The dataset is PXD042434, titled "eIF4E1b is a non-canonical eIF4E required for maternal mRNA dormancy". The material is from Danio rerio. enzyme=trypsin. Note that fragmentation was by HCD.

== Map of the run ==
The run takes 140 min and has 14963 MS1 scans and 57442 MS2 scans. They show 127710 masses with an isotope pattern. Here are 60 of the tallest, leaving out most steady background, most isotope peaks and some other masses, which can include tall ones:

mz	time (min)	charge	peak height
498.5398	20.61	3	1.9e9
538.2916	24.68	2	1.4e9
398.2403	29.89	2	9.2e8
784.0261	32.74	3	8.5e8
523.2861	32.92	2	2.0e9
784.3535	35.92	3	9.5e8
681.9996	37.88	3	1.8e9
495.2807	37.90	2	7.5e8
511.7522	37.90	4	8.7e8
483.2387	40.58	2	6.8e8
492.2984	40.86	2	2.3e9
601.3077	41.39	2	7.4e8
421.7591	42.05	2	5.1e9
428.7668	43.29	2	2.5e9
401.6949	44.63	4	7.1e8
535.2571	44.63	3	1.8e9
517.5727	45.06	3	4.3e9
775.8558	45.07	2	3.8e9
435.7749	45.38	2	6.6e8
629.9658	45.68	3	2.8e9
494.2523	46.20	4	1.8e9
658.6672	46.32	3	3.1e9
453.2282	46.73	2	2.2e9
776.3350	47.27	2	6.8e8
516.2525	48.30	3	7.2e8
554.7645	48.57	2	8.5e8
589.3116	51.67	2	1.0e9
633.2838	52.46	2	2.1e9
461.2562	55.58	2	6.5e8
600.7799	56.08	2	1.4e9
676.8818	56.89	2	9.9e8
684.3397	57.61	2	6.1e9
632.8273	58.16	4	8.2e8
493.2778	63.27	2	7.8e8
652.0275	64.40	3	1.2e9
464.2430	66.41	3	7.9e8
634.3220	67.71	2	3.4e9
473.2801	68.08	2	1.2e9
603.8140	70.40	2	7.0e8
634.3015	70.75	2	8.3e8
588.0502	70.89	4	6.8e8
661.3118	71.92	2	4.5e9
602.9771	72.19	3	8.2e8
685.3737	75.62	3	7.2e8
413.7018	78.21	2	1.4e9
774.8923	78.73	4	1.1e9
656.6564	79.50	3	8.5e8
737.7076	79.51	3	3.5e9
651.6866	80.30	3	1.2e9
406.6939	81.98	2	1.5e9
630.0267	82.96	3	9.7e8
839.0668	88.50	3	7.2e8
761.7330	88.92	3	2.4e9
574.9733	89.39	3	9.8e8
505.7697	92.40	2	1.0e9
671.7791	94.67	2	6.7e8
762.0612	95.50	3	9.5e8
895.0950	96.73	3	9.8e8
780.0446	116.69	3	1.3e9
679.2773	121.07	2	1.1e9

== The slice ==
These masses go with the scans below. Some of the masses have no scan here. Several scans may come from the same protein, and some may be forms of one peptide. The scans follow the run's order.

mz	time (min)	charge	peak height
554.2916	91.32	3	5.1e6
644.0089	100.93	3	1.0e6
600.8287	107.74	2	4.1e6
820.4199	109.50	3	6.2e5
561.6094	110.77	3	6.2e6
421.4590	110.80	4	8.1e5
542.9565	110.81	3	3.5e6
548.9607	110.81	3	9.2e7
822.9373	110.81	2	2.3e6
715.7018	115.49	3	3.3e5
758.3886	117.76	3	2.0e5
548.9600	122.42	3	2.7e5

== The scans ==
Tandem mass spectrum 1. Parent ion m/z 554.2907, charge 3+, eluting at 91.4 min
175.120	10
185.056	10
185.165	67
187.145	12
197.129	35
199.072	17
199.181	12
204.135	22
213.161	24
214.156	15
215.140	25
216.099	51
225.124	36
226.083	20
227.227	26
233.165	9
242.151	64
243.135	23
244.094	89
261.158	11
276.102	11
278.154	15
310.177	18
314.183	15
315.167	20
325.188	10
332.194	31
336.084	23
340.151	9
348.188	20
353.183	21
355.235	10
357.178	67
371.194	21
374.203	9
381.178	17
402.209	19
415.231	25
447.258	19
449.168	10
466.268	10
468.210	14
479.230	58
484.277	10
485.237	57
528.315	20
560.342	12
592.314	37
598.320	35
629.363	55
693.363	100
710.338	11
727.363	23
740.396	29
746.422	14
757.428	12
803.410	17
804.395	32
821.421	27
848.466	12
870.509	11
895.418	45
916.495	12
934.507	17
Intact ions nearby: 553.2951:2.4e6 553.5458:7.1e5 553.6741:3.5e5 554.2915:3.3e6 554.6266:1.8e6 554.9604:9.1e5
Matches:
- NELQIELQTLM(ox)QGK: secure
Protein: Myosin-9 isoform X1 (myh9b, A0AC58J082)
Fragment matches:
175.120	10	none
185.056	10	none
185.165	67	none
187.145	12	internal TL-CO
197.129	35	internal TL-H2O
199.072	17	none
199.181	12	none
204.135	22	y(2)
213.161	24	none
214.156	15	internal LQ-CO
215.140	25	internal TL
216.099	51	a(2)
225.124	36	internal EL-H2O
226.083	20	b(2)-H2O
227.227	26	none
233.165	9	none
242.151	64	internal LQ
243.135	23	internal EL
244.094	89	b(2)
261.158	11	none
276.102	11	internal M(ox)Q
278.154	15	none
310.177	18	none
314.183	15	y(3)-H2O
315.167	20	y(3)-NH3
325.188	10	none
332.194	31	y(3)
336.084	23	none
340.151	9	b(3)-NH3
348.188	20	none
353.183	21	internal ELQ-H2O
355.235	10	internal LQI
357.178	67	b(3)
371.194	21	internal ELQ
374.203	9	none
381.178	17	none
402.209	19	y(7)-H2O++
415.231	25	y(4)-CH4SO
447.258	19	none
449.168	10	none
466.268	10	none
468.210	14	b(4)-NH3
479.230	58	y(4)
484.277	10	internal ELQI
485.237	57	b(4)
528.315	20	y(5)-CH4SO
560.342	12	none
592.314	37	y(5)
598.320	35	b(5)
629.363	55	y(6)-CH4SO
693.363	100	y(6)
710.338	11	b(6)-NH3
727.363	23	b(6)
740.396	29	none
746.422	14	none
757.428	12	none
803.410	17	y(7)-H2O
804.395	32	y(7)-NH3
821.421	27	y(7)
848.466	12	none
870.509	11	y(8)-CH4SO
895.418	45	none
916.495	12	y(8)-H2O
934.507	17	y(8)

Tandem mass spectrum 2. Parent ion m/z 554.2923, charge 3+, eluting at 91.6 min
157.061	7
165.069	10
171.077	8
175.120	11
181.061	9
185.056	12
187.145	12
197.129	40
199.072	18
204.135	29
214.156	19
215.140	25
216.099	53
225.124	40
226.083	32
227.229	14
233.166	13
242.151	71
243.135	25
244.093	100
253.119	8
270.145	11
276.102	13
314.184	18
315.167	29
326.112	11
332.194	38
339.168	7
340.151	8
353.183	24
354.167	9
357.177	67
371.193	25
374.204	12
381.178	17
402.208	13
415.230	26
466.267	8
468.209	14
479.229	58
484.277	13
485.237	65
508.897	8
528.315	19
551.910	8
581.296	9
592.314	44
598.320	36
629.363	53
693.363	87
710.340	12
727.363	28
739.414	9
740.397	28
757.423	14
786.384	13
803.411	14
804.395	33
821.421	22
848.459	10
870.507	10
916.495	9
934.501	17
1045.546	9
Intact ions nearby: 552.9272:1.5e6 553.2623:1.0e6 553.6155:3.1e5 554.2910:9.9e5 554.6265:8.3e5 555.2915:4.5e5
Same precursor as scan 1 and at about the same time. The peaks in common include scan 1's b(6), y(2), y(3), y(4), y(5), y(6), y(7) and y(8).
Matches:
- NELQIELQTLM(ox)QGK: secure
Protein: Myosin-9 isoform X1 (myh9b, A0AC58J082)
Fragment matches:
157.061	7	none
165.069	10	none
171.077	8	none
175.120	11	none
181.061	9	none
185.056	12	none
187.145	12	internal TL-CO
197.129	40	internal TL-H2O
199.072	18	none
204.135	29	y(2)
214.156	19	internal LQ-CO
215.140	25	internal TL
216.099	53	a(2)
225.124	40	internal EL-H2O
226.083	32	b(2)-H2O
227.229	14	none
233.166	13	none
242.151	71	internal LQ
243.135	25	internal EL
244.093	100	b(2)
253.119	8	none
270.145	11	none
276.102	13	internal M(ox)Q
314.184	18	y(3)-H2O
315.167	29	y(3)-NH3
326.112	11	none
332.194	38	y(3)
339.168	7	b(3)-H2O
340.151	8	b(3)-NH3
353.183	24	internal ELQ-H2O
354.167	9	none
357.177	67	b(3)
371.193	25	internal ELQ
374.204	12	none
381.178	17	none
402.208	13	y(7)-H2O++
415.230	26	y(4)-CH4SO
466.267	8	none
468.209	14	b(4)-NH3
479.229	58	y(4)
484.277	13	internal ELQI
485.237	65	b(4)
508.897	8	none
528.315	19	y(5)-CH4SO
551.910	8	none
581.296	9	b(5)-NH3
592.314	44	y(5)
598.320	36	b(5)
629.363	53	y(6)-CH4SO
693.363	87	y(6)
710.340	12	b(6)-NH3
727.363	28	b(6)
739.414	9	none
740.397	28	none
757.423	14	y(7)-CH4SO
786.384	13	none
803.411	14	y(7)-H2O
804.395	33	y(7)-NH3
821.421	22	y(7)
848.459	10	none
870.507	10	y(8)-CH4SO
916.495	9	y(8)-H2O
934.501	17	y(8)
1045.546	9	y(9)-H2O

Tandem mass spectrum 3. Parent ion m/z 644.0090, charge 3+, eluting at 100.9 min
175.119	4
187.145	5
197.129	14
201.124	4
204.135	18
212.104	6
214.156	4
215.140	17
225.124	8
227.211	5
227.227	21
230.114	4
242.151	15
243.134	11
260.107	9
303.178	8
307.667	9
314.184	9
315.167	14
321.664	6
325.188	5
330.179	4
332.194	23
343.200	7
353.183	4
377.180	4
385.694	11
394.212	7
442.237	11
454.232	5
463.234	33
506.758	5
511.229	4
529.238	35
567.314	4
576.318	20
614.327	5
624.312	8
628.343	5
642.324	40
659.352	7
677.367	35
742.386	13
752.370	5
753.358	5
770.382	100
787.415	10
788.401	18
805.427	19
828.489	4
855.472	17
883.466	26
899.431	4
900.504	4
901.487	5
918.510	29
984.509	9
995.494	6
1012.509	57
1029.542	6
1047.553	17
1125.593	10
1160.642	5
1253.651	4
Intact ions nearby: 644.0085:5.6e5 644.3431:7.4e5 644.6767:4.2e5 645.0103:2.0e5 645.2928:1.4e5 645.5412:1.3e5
Matches:
- ERNELQIELQTLMQGK: secure
Protein: Myosin-9 isoform X1 (myh9b, A0AC58J082)
Fragment matches:
175.119	4	none
187.145	5	internal TL-CO
197.129	14	internal TL-H2O
201.124	4	none
204.135	18	y(2)
212.104	6	internal QT-H2O
214.156	4	internal LQ-CO
215.140	17	internal TL
225.124	8	internal EL-H2O
227.211	5	none
227.227	21	none
230.114	4	internal QT
242.151	15	internal LQ
243.134	11	internal EL
260.107	9	internal MQ
303.178	8	none
307.667	9	none
314.184	9	y(3)-H2O
315.167	14	y(3)-NH3
321.664	6	b(5)++
325.188	5	internal LQT-H2O
330.179	4	y(6)-H2O++
332.194	23	y(3)
343.200	7	internal LQT
353.183	4	none
377.180	4	b(6)-NH3++
385.694	11	b(6)++
394.212	7	y(7)-H2O++
442.237	11	b(7)++
454.232	5	none
463.234	33	y(4)
506.758	5	b(8)++
511.229	4	b(4)-H2O
529.238	35	b(4)
567.314	4	none
576.318	20	y(5)
614.327	5	a(5)
624.312	8	b(5)-H2O
628.343	5	none
642.324	40	b(5)
659.352	7	y(6)-H2O
677.367	35	y(6)
742.386	13	a(6)
752.370	5	b(6)-H2O
753.358	5	b(6)-NH3
770.382	100	b(6)
787.415	10	y(7)-H2O
788.401	18	y(7)-NH3
805.427	19	y(7)
828.489	4	none
855.472	17	a(7)
883.466	26	b(7)
899.431	4	none
900.504	4	y(8)-H2O
901.487	5	y(8)-NH3
918.510	29	y(8)
984.509	9	a(8)
995.494	6	none
1012.509	57	b(8)
1029.542	6	y(9)-H2O
1047.553	17	y(9)
1125.593	10	b(9)
1160.642	5	y(10)
1253.651	4	b(10)

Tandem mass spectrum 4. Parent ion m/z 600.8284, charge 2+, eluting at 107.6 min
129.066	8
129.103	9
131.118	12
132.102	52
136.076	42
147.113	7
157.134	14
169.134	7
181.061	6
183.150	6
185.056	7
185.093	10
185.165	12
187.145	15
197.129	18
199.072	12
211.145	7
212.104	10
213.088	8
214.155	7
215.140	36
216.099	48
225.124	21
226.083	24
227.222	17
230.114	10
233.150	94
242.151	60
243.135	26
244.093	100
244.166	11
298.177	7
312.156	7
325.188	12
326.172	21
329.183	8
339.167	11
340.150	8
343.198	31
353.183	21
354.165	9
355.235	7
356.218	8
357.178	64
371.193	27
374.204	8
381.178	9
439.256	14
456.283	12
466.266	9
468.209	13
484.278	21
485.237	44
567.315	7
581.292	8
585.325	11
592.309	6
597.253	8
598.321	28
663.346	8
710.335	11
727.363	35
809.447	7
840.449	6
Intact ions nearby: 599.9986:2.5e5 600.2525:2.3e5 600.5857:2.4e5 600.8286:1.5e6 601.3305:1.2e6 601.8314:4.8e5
Against scan 1, this peptide measures about 460.21 Da lighter. Recurring here: that scan's b(2), b(3), b(4), b(5) and b(6). Moved by the same mass: scan 1's y(5) to 132.102 (y(1) here), y(6) to 233.150 (y(2) here).
Matches:
- NELQIELQTL: secure
Protein: Myosin-9 isoform X1 (myh9b, A0AC58J082)
Fragment matches:
129.066	8	none
129.103	9	none
131.118	12	none
132.102	52	y(1)
136.076	42	none
147.113	7	none
157.134	14	none
169.134	7	none
181.061	6	none
183.150	6	none
185.056	7	none
185.093	10	none
185.165	12	none
187.145	15	none
197.129	18	none
199.072	12	none
211.145	7	none
212.104	10	internal QT-H2O
213.088	8	none
214.155	7	internal LQ-CO
215.140	36	y(2)-H2O
216.099	48	a(2)
225.124	21	internal EL-H2O
226.083	24	b(2)-H2O
227.222	17	none
230.114	10	internal QT
233.150	94	y(2)
242.151	60	internal LQ
243.135	26	internal EL
244.093	100	b(2)
244.166	11	none
298.177	7	none
312.156	7	none
325.188	12	none
326.172	21	none
329.183	8	a(3)
339.167	11	b(3)-H2O
340.150	8	b(3)-NH3
343.198	31	y(3)-H2O
353.183	21	internal ELQ-H2O
354.165	9	none
355.235	7	internal LQI
356.218	8	internal IEL
357.178	64	b(3)
371.193	27	internal ELQ
374.204	8	none
381.178	9	none
439.256	14	none
456.283	12	y(4)-H2O
466.266	9	none
468.209	13	b(4)-NH3
484.278	21	internal ELQI
485.237	44	b(4)
567.315	7	none
581.292	8	b(5)-NH3
585.325	11	y(5)-H2O
592.309	6	none
597.253	8	none
598.321	28	b(5)
663.346	8	none
710.335	11	b(6)-NH3
727.363	35	b(6)
809.447	7	none
840.449	6	b(7)

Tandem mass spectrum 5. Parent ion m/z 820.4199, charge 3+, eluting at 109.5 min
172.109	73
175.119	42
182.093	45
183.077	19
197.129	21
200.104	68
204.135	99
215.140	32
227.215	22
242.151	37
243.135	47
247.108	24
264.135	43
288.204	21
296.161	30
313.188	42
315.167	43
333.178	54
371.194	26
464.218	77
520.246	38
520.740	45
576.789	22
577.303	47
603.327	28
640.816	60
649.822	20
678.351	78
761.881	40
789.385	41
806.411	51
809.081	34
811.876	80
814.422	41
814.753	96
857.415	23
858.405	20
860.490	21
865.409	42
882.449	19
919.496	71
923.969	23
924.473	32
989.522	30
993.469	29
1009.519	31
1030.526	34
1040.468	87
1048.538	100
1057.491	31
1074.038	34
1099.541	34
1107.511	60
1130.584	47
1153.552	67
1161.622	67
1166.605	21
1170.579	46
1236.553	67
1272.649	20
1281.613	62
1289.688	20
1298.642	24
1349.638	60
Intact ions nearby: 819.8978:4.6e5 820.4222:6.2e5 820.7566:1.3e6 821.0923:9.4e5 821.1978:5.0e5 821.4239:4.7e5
Matches:
- QALESERNELQIELQTLMQ(deam)GK: secure
Protein: Myosin-9 isoform X1 (myh9b, A0AC58J082)
Fragment matches:
172.109	73	a(2)
175.119	42	none
182.093	45	b(2)-H2O
183.077	19	b(2)-NH3
197.129	21	internal TL-H2O
200.104	68	b(2)
204.135	99	y(2)
215.140	32	internal TL
227.215	22	none
242.151	37	internal LQ
243.135	47	internal LE
247.108	24	none
264.135	43	none
288.204	21	none
296.161	30	b(3)-NH3
313.188	42	b(3)
315.167	43	y(3)-H2O
333.178	54	y(3)
371.194	26	internal ELQ
464.218	77	y(4)
520.246	38	b(9)-H2O++
520.740	45	b(9)-NH3++
576.789	22	b(10)-H2O++
577.303	47	y(5)
603.327	28	none
640.816	60	b(11)-H2O++
649.822	20	b(11)++
678.351	78	y(6)
761.881	40	b(13)-H2O++
789.385	41	y(7)-NH3
806.411	51	y(7)
809.081	34	none
811.876	80	none
814.422	41	p-H2O+++
814.753	96	p-NH3+++
857.415	23	none
858.405	20	none
860.490	21	none
865.409	42	none
882.449	19	b(15)-H2O++
919.496	71	y(8)
923.969	23	none
924.473	32	none
989.522	30	b(17)-H2O++
993.469	29	none
1009.519	31	y(17)++
1030.526	34	y(9)-H2O
1040.468	87	b(9)-NH3
1048.538	100	y(9)
1057.491	31	b(9)
1074.038	34	y(18)++
1099.541	34	none
1107.511	60	none
1130.584	47	y(19)++
1153.552	67	b(10)-NH3
1161.622	67	y(10)
1166.605	21	none
1170.579	46	b(10)
1236.553	67	none
1272.649	20	y(11)-NH3
1281.613	62	b(11)-NH3
1289.688	20	y(11)
1298.642	24	b(11)
1349.638	60	none

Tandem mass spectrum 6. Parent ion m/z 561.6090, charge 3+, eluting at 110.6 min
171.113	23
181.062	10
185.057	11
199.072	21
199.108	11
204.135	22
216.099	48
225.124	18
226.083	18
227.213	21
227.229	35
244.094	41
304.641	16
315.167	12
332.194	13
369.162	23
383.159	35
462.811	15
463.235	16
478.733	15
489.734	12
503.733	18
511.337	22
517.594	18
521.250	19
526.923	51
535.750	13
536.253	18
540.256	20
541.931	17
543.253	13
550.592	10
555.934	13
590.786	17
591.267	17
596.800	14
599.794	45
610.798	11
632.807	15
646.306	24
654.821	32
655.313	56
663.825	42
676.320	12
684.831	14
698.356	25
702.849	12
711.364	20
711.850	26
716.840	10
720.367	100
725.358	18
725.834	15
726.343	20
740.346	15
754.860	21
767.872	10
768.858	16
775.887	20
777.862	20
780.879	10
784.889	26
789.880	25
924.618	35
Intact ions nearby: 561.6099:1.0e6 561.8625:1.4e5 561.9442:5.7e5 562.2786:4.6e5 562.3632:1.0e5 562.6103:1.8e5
Relative to scan 2, the neutral mass is about 21.95 Da heavier. Recurring here: scan 2's b(2), y(2) and y(3).
Matches:
- NELQIELQTLMQGK with a calcium ion in place of two protons (+37.947 Da) (unlocalised): probable
Protein: Myosin-9 isoform X1 (myh9b, A0AC58J082)
Fragment matches:
171.113	23	none
181.062	10	none
185.057	11	none
199.072	21	none
199.108	11	none
204.135	22	y(2)
216.099	48	a(2)
225.124	18	none
226.083	18	b(2)-H2O
227.213	21	none
227.229	35	none
244.094	41	b(2)
304.641	16	none
315.167	12	y(3)-NH3
332.194	13	y(3)
369.162	23	none
383.159	35	none
462.811	15	none
463.235	16	y(4)
478.733	15	none
489.734	12	none
503.733	18	none
511.337	22	none
517.594	18	none
521.250	19	none
526.923	51	none
535.750	13	none
536.253	18	none
540.256	20	none
541.931	17	none
543.253	13	y(9)++
550.592	10	none
555.934	13	p-NH3+++
590.786	17	y(10)-H2O++
591.267	17	none
596.800	14	none
599.794	45	y(10)++
610.798	11	none
632.807	15	none
646.306	24	none
654.821	32	y(11)-H2O++
655.313	56	y(11)-NH3++
663.825	42	y(11)++
676.320	12	none
684.831	14	none
698.356	25	none
702.849	12	none
711.364	20	y(12)-H2O++
711.850	26	y(12)-NH3++
716.840	10	none
720.367	100	y(12)++
725.358	18	none
725.834	15	none
726.343	20	none
740.346	15	none
754.860	21	none
767.872	10	none
768.858	16	none
775.887	20	y(13)-H2O++
777.862	20	none
780.879	10	none
784.889	26	y(13)++
789.880	25	none
924.618	35	none

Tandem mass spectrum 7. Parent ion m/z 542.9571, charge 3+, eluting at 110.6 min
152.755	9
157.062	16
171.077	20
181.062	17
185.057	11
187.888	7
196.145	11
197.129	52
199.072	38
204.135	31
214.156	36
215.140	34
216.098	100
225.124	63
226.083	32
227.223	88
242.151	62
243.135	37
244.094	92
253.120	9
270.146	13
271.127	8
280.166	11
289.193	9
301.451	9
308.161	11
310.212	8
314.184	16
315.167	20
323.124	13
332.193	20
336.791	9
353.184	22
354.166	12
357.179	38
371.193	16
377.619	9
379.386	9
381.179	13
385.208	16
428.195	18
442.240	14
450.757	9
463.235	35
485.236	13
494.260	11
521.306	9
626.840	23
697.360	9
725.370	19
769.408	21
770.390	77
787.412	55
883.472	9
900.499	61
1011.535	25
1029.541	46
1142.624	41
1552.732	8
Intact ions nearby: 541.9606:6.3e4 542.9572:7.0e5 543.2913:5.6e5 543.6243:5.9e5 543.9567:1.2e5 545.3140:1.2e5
Relative to scan 1, the neutral mass is about 34.00 Da lighter. Shared peaks include scan 1's b(2), b(3), b(4), y(2) and y(3). Moved by the same mass: scan 1's y(7) to 787.412, y(8) to 900.499.
Matches:
- NELQIELQT(-h2o)LMQGK: probable
Protein: Myosin-9 isoform X1 (myh9b, A0AC58J082)
Fragment matches:
152.755	9	none
157.062	16	none
171.077	20	none
181.062	17	none
185.057	11	none
187.888	7	none
196.145	11	none
197.129	52	internal T(-h2o)L
199.072	38	none
204.135	31	y(2)
214.156	36	internal LQ-CO
215.140	34	internal EL-CO
216.098	100	a(2)
225.124	63	internal EL-H2O
226.083	32	b(2)-H2O
227.223	88	none
242.151	62	internal LQ
243.135	37	internal EL
244.094	92	b(2)
253.120	9	none
270.146	13	none
271.127	8	none
280.166	11	none
289.193	9	none
301.451	9	none
308.161	11	none
310.212	8	none
314.184	16	y(3)-H2O
315.167	20	y(3)-NH3
323.124	13	none
332.193	20	y(3)
336.791	9	none
353.184	22	internal ELQ-H2O
354.166	12	none
357.179	38	b(3)
371.193	16	internal ELQ
377.619	9	none
379.386	9	none
381.179	13	none
385.208	16	y(7)-H2O++
428.195	18	none
442.240	14	y(8)-NH3++
450.757	9	y(8)++
463.235	35	y(4)
485.236	13	b(4)
494.260	11	none
521.306	9	none
626.840	23	y(11)-H2O++
697.360	9	none
725.370	19	none
769.408	21	y(7)-H2O
770.390	77	y(7)-NH3
787.412	55	y(7)
883.472	9	y(8)-NH3
900.499	61	y(8)
1011.535	25	y(9)-H2O
1029.541	46	y(9)
1142.624	41	y(10)
1552.732	8	none

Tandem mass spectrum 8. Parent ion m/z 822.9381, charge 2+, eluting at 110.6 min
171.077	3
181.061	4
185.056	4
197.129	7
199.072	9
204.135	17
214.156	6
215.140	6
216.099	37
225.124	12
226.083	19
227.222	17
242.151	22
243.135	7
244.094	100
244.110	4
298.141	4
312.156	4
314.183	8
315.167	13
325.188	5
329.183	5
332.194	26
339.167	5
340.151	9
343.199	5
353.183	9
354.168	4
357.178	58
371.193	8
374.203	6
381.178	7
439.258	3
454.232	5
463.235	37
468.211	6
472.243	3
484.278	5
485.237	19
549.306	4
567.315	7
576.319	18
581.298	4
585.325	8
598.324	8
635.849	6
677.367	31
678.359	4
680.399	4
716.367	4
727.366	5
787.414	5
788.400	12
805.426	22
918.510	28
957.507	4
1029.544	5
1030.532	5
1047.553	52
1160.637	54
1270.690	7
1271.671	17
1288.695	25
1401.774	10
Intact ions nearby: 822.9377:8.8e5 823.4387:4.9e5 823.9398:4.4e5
Relative to scan 1, the neutral mass is about 15.99 Da lighter. Shared peaks include that scan's b(2), b(3), b(4), b(5), b(6), y(2) and y(3). Moved by the same mass: that scan's y(4) to 463.235, y(5) to 576.319, y(6) to 677.367, y(7) to 805.426, y(8) to 918.510.
Matches:
- NELQIELQTLMQGK: secure
Protein: Myosin-9 isoform X1 (myh9b, A0AC58J082)
Fragment matches:
171.077	3	none
181.061	4	none
185.056	4	none
197.129	7	internal TL-H2O
199.072	9	none
204.135	17	y(2)
214.156	6	internal LQ-CO
215.140	6	internal TL
216.099	37	a(2)
225.124	12	internal EL-H2O
226.083	19	b(2)-H2O
227.222	17	none
242.151	22	internal LQ
243.135	7	internal EL
244.094	100	b(2)
244.110	4	none
298.141	4	none
312.156	4	none
314.183	8	y(3)-H2O
315.167	13	y(3)-NH3
325.188	5	internal LQT-H2O
329.183	5	a(3)
332.194	26	y(3)
339.167	5	b(3)-H2O
340.151	9	b(3)-NH3
343.199	5	internal LQT
353.183	9	internal ELQ-H2O
354.168	4	none
357.178	58	b(3)
371.193	8	internal ELQ
374.203	6	none
381.178	7	none
439.258	3	none
454.232	5	none
463.235	37	y(4)
468.211	6	b(4)-NH3
472.243	3	internal ELQT
484.278	5	internal ELQI
485.237	19	b(4)
549.306	4	none
567.315	7	none
576.319	18	y(5)
581.298	4	b(5)-NH3
585.325	8	none
598.324	8	b(5)
635.849	6	y(11)-H2O++
677.367	31	y(6)
678.359	4	none
680.399	4	none
716.367	4	none
727.366	5	b(6)
787.414	5	y(7)-H2O
788.400	12	y(7)-NH3
805.426	22	y(7)
918.510	28	y(8)
957.507	4	none
1029.544	5	y(9)-H2O
1030.532	5	y(9)-NH3
1047.553	52	y(9)
1160.637	54	y(10)
1270.690	7	y(11)-H2O
1271.671	17	y(11)-NH3
1288.695	25	y(11)
1401.774	10	y(12)

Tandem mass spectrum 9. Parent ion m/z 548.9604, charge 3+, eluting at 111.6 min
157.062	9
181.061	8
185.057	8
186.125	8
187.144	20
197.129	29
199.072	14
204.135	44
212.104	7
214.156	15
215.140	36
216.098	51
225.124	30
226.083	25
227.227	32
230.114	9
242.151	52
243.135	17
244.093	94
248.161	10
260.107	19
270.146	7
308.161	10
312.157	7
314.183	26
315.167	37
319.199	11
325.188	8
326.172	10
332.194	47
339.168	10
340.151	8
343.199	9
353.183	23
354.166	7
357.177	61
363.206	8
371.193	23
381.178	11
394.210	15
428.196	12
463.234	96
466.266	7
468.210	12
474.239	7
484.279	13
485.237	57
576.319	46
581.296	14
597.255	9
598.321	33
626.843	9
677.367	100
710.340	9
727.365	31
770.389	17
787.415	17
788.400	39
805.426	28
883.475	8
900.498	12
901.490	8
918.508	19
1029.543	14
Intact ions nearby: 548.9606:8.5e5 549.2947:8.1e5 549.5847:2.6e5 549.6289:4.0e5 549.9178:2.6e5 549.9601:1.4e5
The same neutral mass as scan 8, at another charge. Recurring here: scan 8's b(6), y(2), y(3), y(4), y(5), y(6), y(7) and y(8).
Matches:
- NELQIELQTLMQGK: secure
Protein: Myosin-9 isoform X1 (myh9b, A0AC58J082)
Fragment matches:
157.062	9	none
181.061	8	none
185.057	8	none
186.125	8	y(2)-H2O
187.144	20	internal TL-CO
197.129	29	internal TL-H2O
199.072	14	none
204.135	44	y(2)
212.104	7	internal QT-H2O
214.156	15	internal LQ-CO
215.140	36	internal TL
216.098	51	a(2)
225.124	30	internal EL-H2O
226.083	25	b(2)-H2O
227.227	32	none
230.114	9	internal QT
242.151	52	internal LQ
243.135	17	internal EL
244.093	94	b(2)
248.161	10	none
260.107	19	internal MQ
270.146	7	none
308.161	10	none
312.157	7	none
314.183	26	y(3)-H2O
315.167	37	y(3)-NH3
319.199	11	none
325.188	8	internal LQT-H2O
326.172	10	none
332.194	47	y(3)
339.168	10	b(3)-H2O
340.151	8	b(3)-NH3
343.199	9	internal LQT
353.183	23	internal ELQ-H2O
354.166	7	none
357.177	61	b(3)
363.206	8	none
371.193	23	internal ELQ
381.178	11	none
394.210	15	y(7)-H2O++
428.196	12	none
463.234	96	y(4)
466.266	7	none
468.210	12	b(4)-NH3
474.239	7	internal QTLM
484.279	13	internal ELQI
485.237	57	b(4)
576.319	46	y(5)
581.296	14	b(5)-NH3
597.255	9	none
598.321	33	b(5)
626.843	9	none
677.367	100	y(6)
710.340	9	b(6)-NH3
727.365	31	b(6)
770.389	17	none
787.415	17	y(7)-H2O
788.400	39	y(7)-NH3
805.426	28	y(7)
883.475	8	none
900.498	12	y(8)-H2O
901.490	8	y(8)-NH3
918.508	19	y(8)
1029.543	14	y(9)-H2O

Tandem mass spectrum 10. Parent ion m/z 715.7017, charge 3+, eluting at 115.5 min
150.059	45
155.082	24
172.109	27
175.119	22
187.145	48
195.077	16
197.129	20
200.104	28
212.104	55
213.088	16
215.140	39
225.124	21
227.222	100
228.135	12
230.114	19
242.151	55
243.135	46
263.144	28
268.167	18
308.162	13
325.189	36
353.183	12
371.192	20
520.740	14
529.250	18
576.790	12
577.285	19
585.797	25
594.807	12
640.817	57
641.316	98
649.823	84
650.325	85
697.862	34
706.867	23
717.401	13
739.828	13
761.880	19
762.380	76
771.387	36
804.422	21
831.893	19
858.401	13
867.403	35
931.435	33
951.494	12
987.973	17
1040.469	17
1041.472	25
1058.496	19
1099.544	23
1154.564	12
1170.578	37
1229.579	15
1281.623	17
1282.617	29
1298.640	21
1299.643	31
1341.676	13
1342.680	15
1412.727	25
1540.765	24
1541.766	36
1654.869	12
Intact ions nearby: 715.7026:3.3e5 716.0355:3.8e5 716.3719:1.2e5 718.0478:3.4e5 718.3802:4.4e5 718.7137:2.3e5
Against scan 5, this peptide measures about 314.15 Da lighter. The peaks in common include scan 5's b(2), b(10), b(11) and b(11)++. Moved by the same mass: that scan's y(4) to 150.059 (y(1) here), y(5) to 263.144 (y(2) here).
Matches:
- QALESERNELQIELQTLM: probable
Protein: Myosin-9 isoform X1 (myh9b, A0AC58J082)
Fragment matches:
150.059	45	y(1)
155.082	24	none
172.109	27	a(2)
175.119	22	none
187.145	48	none
195.077	16	none
197.129	20	none
200.104	28	b(2)
212.104	55	none
213.088	16	none
215.140	39	none
225.124	21	none
227.222	100	none
228.135	12	none
230.114	19	none
242.151	55	none
243.135	46	none
263.144	28	y(2)
268.167	18	none
308.162	13	none
325.189	36	none
353.183	12	internal ELQ-H2O
371.192	20	internal ELQ
520.740	14	b(9)-NH3++
529.250	18	b(9)++
576.790	12	b(10)-H2O++
577.285	19	b(10)-NH3++
585.797	25	b(10)++
594.807	12	none
640.817	57	b(11)-H2O++
641.316	98	b(11)-NH3++
649.823	84	b(11)++
650.325	85	b(11)++ isotope
697.862	34	none
706.867	23	none
717.401	13	none
739.828	13	none
761.880	19	b(13)-H2O++
762.380	76	b(13)-NH3++
771.387	36	none
804.422	21	none
831.893	19	none
858.401	13	none
867.403	35	none
931.435	33	none
951.494	12	none
987.973	17	none
1040.469	17	b(9)-NH3
1041.472	25	none
1058.496	19	none
1099.544	23	none
1154.564	12	none
1170.578	37	b(10)
1229.579	15	none
1281.623	17	b(11)-NH3
1282.617	29	none
1298.640	21	b(11)
1299.643	31	b(11) isotope
1341.676	13	none
1342.680	15	none
1412.727	25	none
1540.765	24	b(13)
1541.766	36	b(13) isotope
1654.869	12	none

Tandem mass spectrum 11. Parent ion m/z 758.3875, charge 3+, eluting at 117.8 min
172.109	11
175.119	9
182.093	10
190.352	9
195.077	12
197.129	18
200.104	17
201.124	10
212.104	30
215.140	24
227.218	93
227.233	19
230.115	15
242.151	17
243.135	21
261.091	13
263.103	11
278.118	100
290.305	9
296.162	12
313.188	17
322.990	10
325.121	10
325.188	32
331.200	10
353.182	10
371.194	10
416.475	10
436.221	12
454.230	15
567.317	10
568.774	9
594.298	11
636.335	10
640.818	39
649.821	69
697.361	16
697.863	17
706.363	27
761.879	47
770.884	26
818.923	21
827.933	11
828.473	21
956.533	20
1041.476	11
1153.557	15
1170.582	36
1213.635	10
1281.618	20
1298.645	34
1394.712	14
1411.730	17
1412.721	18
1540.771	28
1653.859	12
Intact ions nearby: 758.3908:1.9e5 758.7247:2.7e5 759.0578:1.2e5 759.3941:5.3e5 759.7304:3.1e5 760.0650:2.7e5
Against scan 10, this peptide measures about 128.06 Da heavier. Recurring here: scan 10's b(2), b(10), b(11), b(11)++ and b(13). Moved by the same mass: that scan's y(1) to 278.118 (y(2) here).
Matches:
- QALESERNELQIELQTLMQ: probable
Protein: Myosin-9 isoform X1 (myh9b, A0AC58J082)
Fragment matches:
172.109	11	a(2)
175.119	9	none
182.093	10	b(2)-H2O
190.352	9	none
195.077	12	none
197.129	18	internal TL-H2O
200.104	17	b(2)
201.124	10	none
212.104	30	internal QT-H2O
215.140	24	internal TL
227.218	93	none
227.233	19	none
230.115	15	internal QT
242.151	17	internal LQ
243.135	21	internal LE
261.091	13	y(2)-NH3
263.103	11	none
278.118	100	y(2)
290.305	9	none
296.162	12	b(3)-NH3
313.188	17	b(3)
322.990	10	none
325.121	10	none
325.188	32	none
331.200	10	none
353.182	10	internal ELQ-H2O
371.194	10	internal ELQ
416.475	10	none
436.221	12	none
454.230	15	none
567.317	10	none
568.774	9	none
594.298	11	none
636.335	10	none
640.818	39	b(11)-H2O++
649.821	69	b(11)++
697.361	16	b(12)-H2O++
697.863	17	b(12)-H2O++ isotope
706.363	27	b(12)++
761.879	47	b(13)-H2O++
770.884	26	b(13)++
818.923	21	b(14)-NH3++
827.933	11	none
828.473	21	none
956.533	20	none
1041.476	11	none
1153.557	15	b(10)-NH3
1170.582	36	b(10)
1213.635	10	none
1281.618	20	b(11)-NH3
1298.645	34	b(11)
1394.712	14	b(12)-NH3
1411.730	17	b(12)
1412.721	18	none
1540.771	28	b(13)
1653.859	12	b(14)

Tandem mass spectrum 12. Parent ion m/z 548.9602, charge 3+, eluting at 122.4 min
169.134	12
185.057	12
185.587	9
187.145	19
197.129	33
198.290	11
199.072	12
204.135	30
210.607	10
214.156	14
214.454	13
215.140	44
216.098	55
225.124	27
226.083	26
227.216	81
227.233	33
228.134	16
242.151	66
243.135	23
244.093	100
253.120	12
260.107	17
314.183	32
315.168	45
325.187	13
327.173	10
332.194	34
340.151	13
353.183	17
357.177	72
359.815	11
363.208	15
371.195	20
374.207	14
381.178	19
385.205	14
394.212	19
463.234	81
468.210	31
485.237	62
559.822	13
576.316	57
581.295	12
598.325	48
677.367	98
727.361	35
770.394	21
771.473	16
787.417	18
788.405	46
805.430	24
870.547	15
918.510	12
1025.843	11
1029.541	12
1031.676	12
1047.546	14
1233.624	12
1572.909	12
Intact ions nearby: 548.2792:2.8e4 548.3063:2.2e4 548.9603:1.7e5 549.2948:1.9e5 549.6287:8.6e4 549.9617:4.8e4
The same precursor as scan 9, but 11 min later. Recurring here: scan 9's b(6), y(2), y(3), y(4), y(5), y(6), y(7) and y(8).
Matches:
- NELQIELQTLMQGK: secure
Protein: Myosin-9 isoform X1 (myh9b, A0AC58J082)
Fragment matches:
169.134	12	none
185.057	12	none
185.587	9	none
187.145	19	internal TL-CO
197.129	33	internal TL-H2O
198.290	11	none
199.072	12	none
204.135	30	y(2)
210.607	10	none
214.156	14	internal LQ-CO
214.454	13	none
215.140	44	internal TL
216.098	55	a(2)
225.124	27	internal EL-H2O
226.083	26	b(2)-H2O
227.216	81	none
227.233	33	none
228.134	16	none
242.151	66	internal LQ
243.135	23	internal EL
244.093	100	b(2)
253.120	12	none
260.107	17	internal MQ
314.183	32	y(3)-H2O
315.168	45	y(3)-NH3
325.187	13	none
327.173	10	none
332.194	34	y(3)
340.151	13	b(3)-NH3
353.183	17	internal ELQ-H2O
357.177	72	b(3)
359.815	11	none
363.208	15	none
371.195	20	internal ELQ
374.207	14	none
381.178	19	none
385.205	14	none
394.212	19	y(7)-H2O++
463.234	81	y(4)
468.210	31	b(4)-NH3
485.237	62	b(4)
559.822	13	none
576.316	57	y(5)
581.295	12	b(5)-NH3
598.325	48	b(5)
677.367	98	y(6)
727.361	35	b(6)
770.394	21	none
771.473	16	none
787.417	18	y(7)-H2O
788.405	46	y(7)-NH3
805.430	24	y(7)
870.547	15	none
918.510	12	y(8)
1025.843	11	none
1029.541	12	y(9)-H2O
1031.676	12	none
1047.546	14	y(9)
1233.624	12	none
1572.909	12	none

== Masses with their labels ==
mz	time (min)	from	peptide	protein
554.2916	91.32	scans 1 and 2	NELQIELQTLM(ox)QGK	myh9b
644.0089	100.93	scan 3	ERNELQIELQTLMQGK	myh9b
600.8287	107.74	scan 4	NELQIELQTL	myh9b
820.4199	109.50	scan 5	QALESERNELQIELQTLMQ(deam)GK	myh9b
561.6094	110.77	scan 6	NELQIELQTLMQGK with a calcium ion in place of two protons (+37.947 Da); the site is not settled	myh9b
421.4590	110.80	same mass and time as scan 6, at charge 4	NELQIELQTLMQGK and a calcium ion in place of two protons (+37.947 Da), position not fixed by the fragments	myh9b
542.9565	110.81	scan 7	NELQIELQT(-h2o)LMQGK	myh9b
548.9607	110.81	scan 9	NELQIELQTLMQGK	myh9b
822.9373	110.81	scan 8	NELQIELQTLMQGK	myh9b
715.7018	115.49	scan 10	QALESERNELQIELQTLM	myh9b
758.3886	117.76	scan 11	QALESERNELQIELQTLMQ	myh9b
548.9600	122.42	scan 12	NELQIELQTLMQGK	myh9b

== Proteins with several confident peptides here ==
- Scans 1, 2, 3, 4, 5, 6, 7, 8, 9, 10, 11 and 12: 6 peptides of Myosin-9 isoform X1 (myh9b, A0AC58J082). These scans cover residues 1223-1243 of its 1960 residues.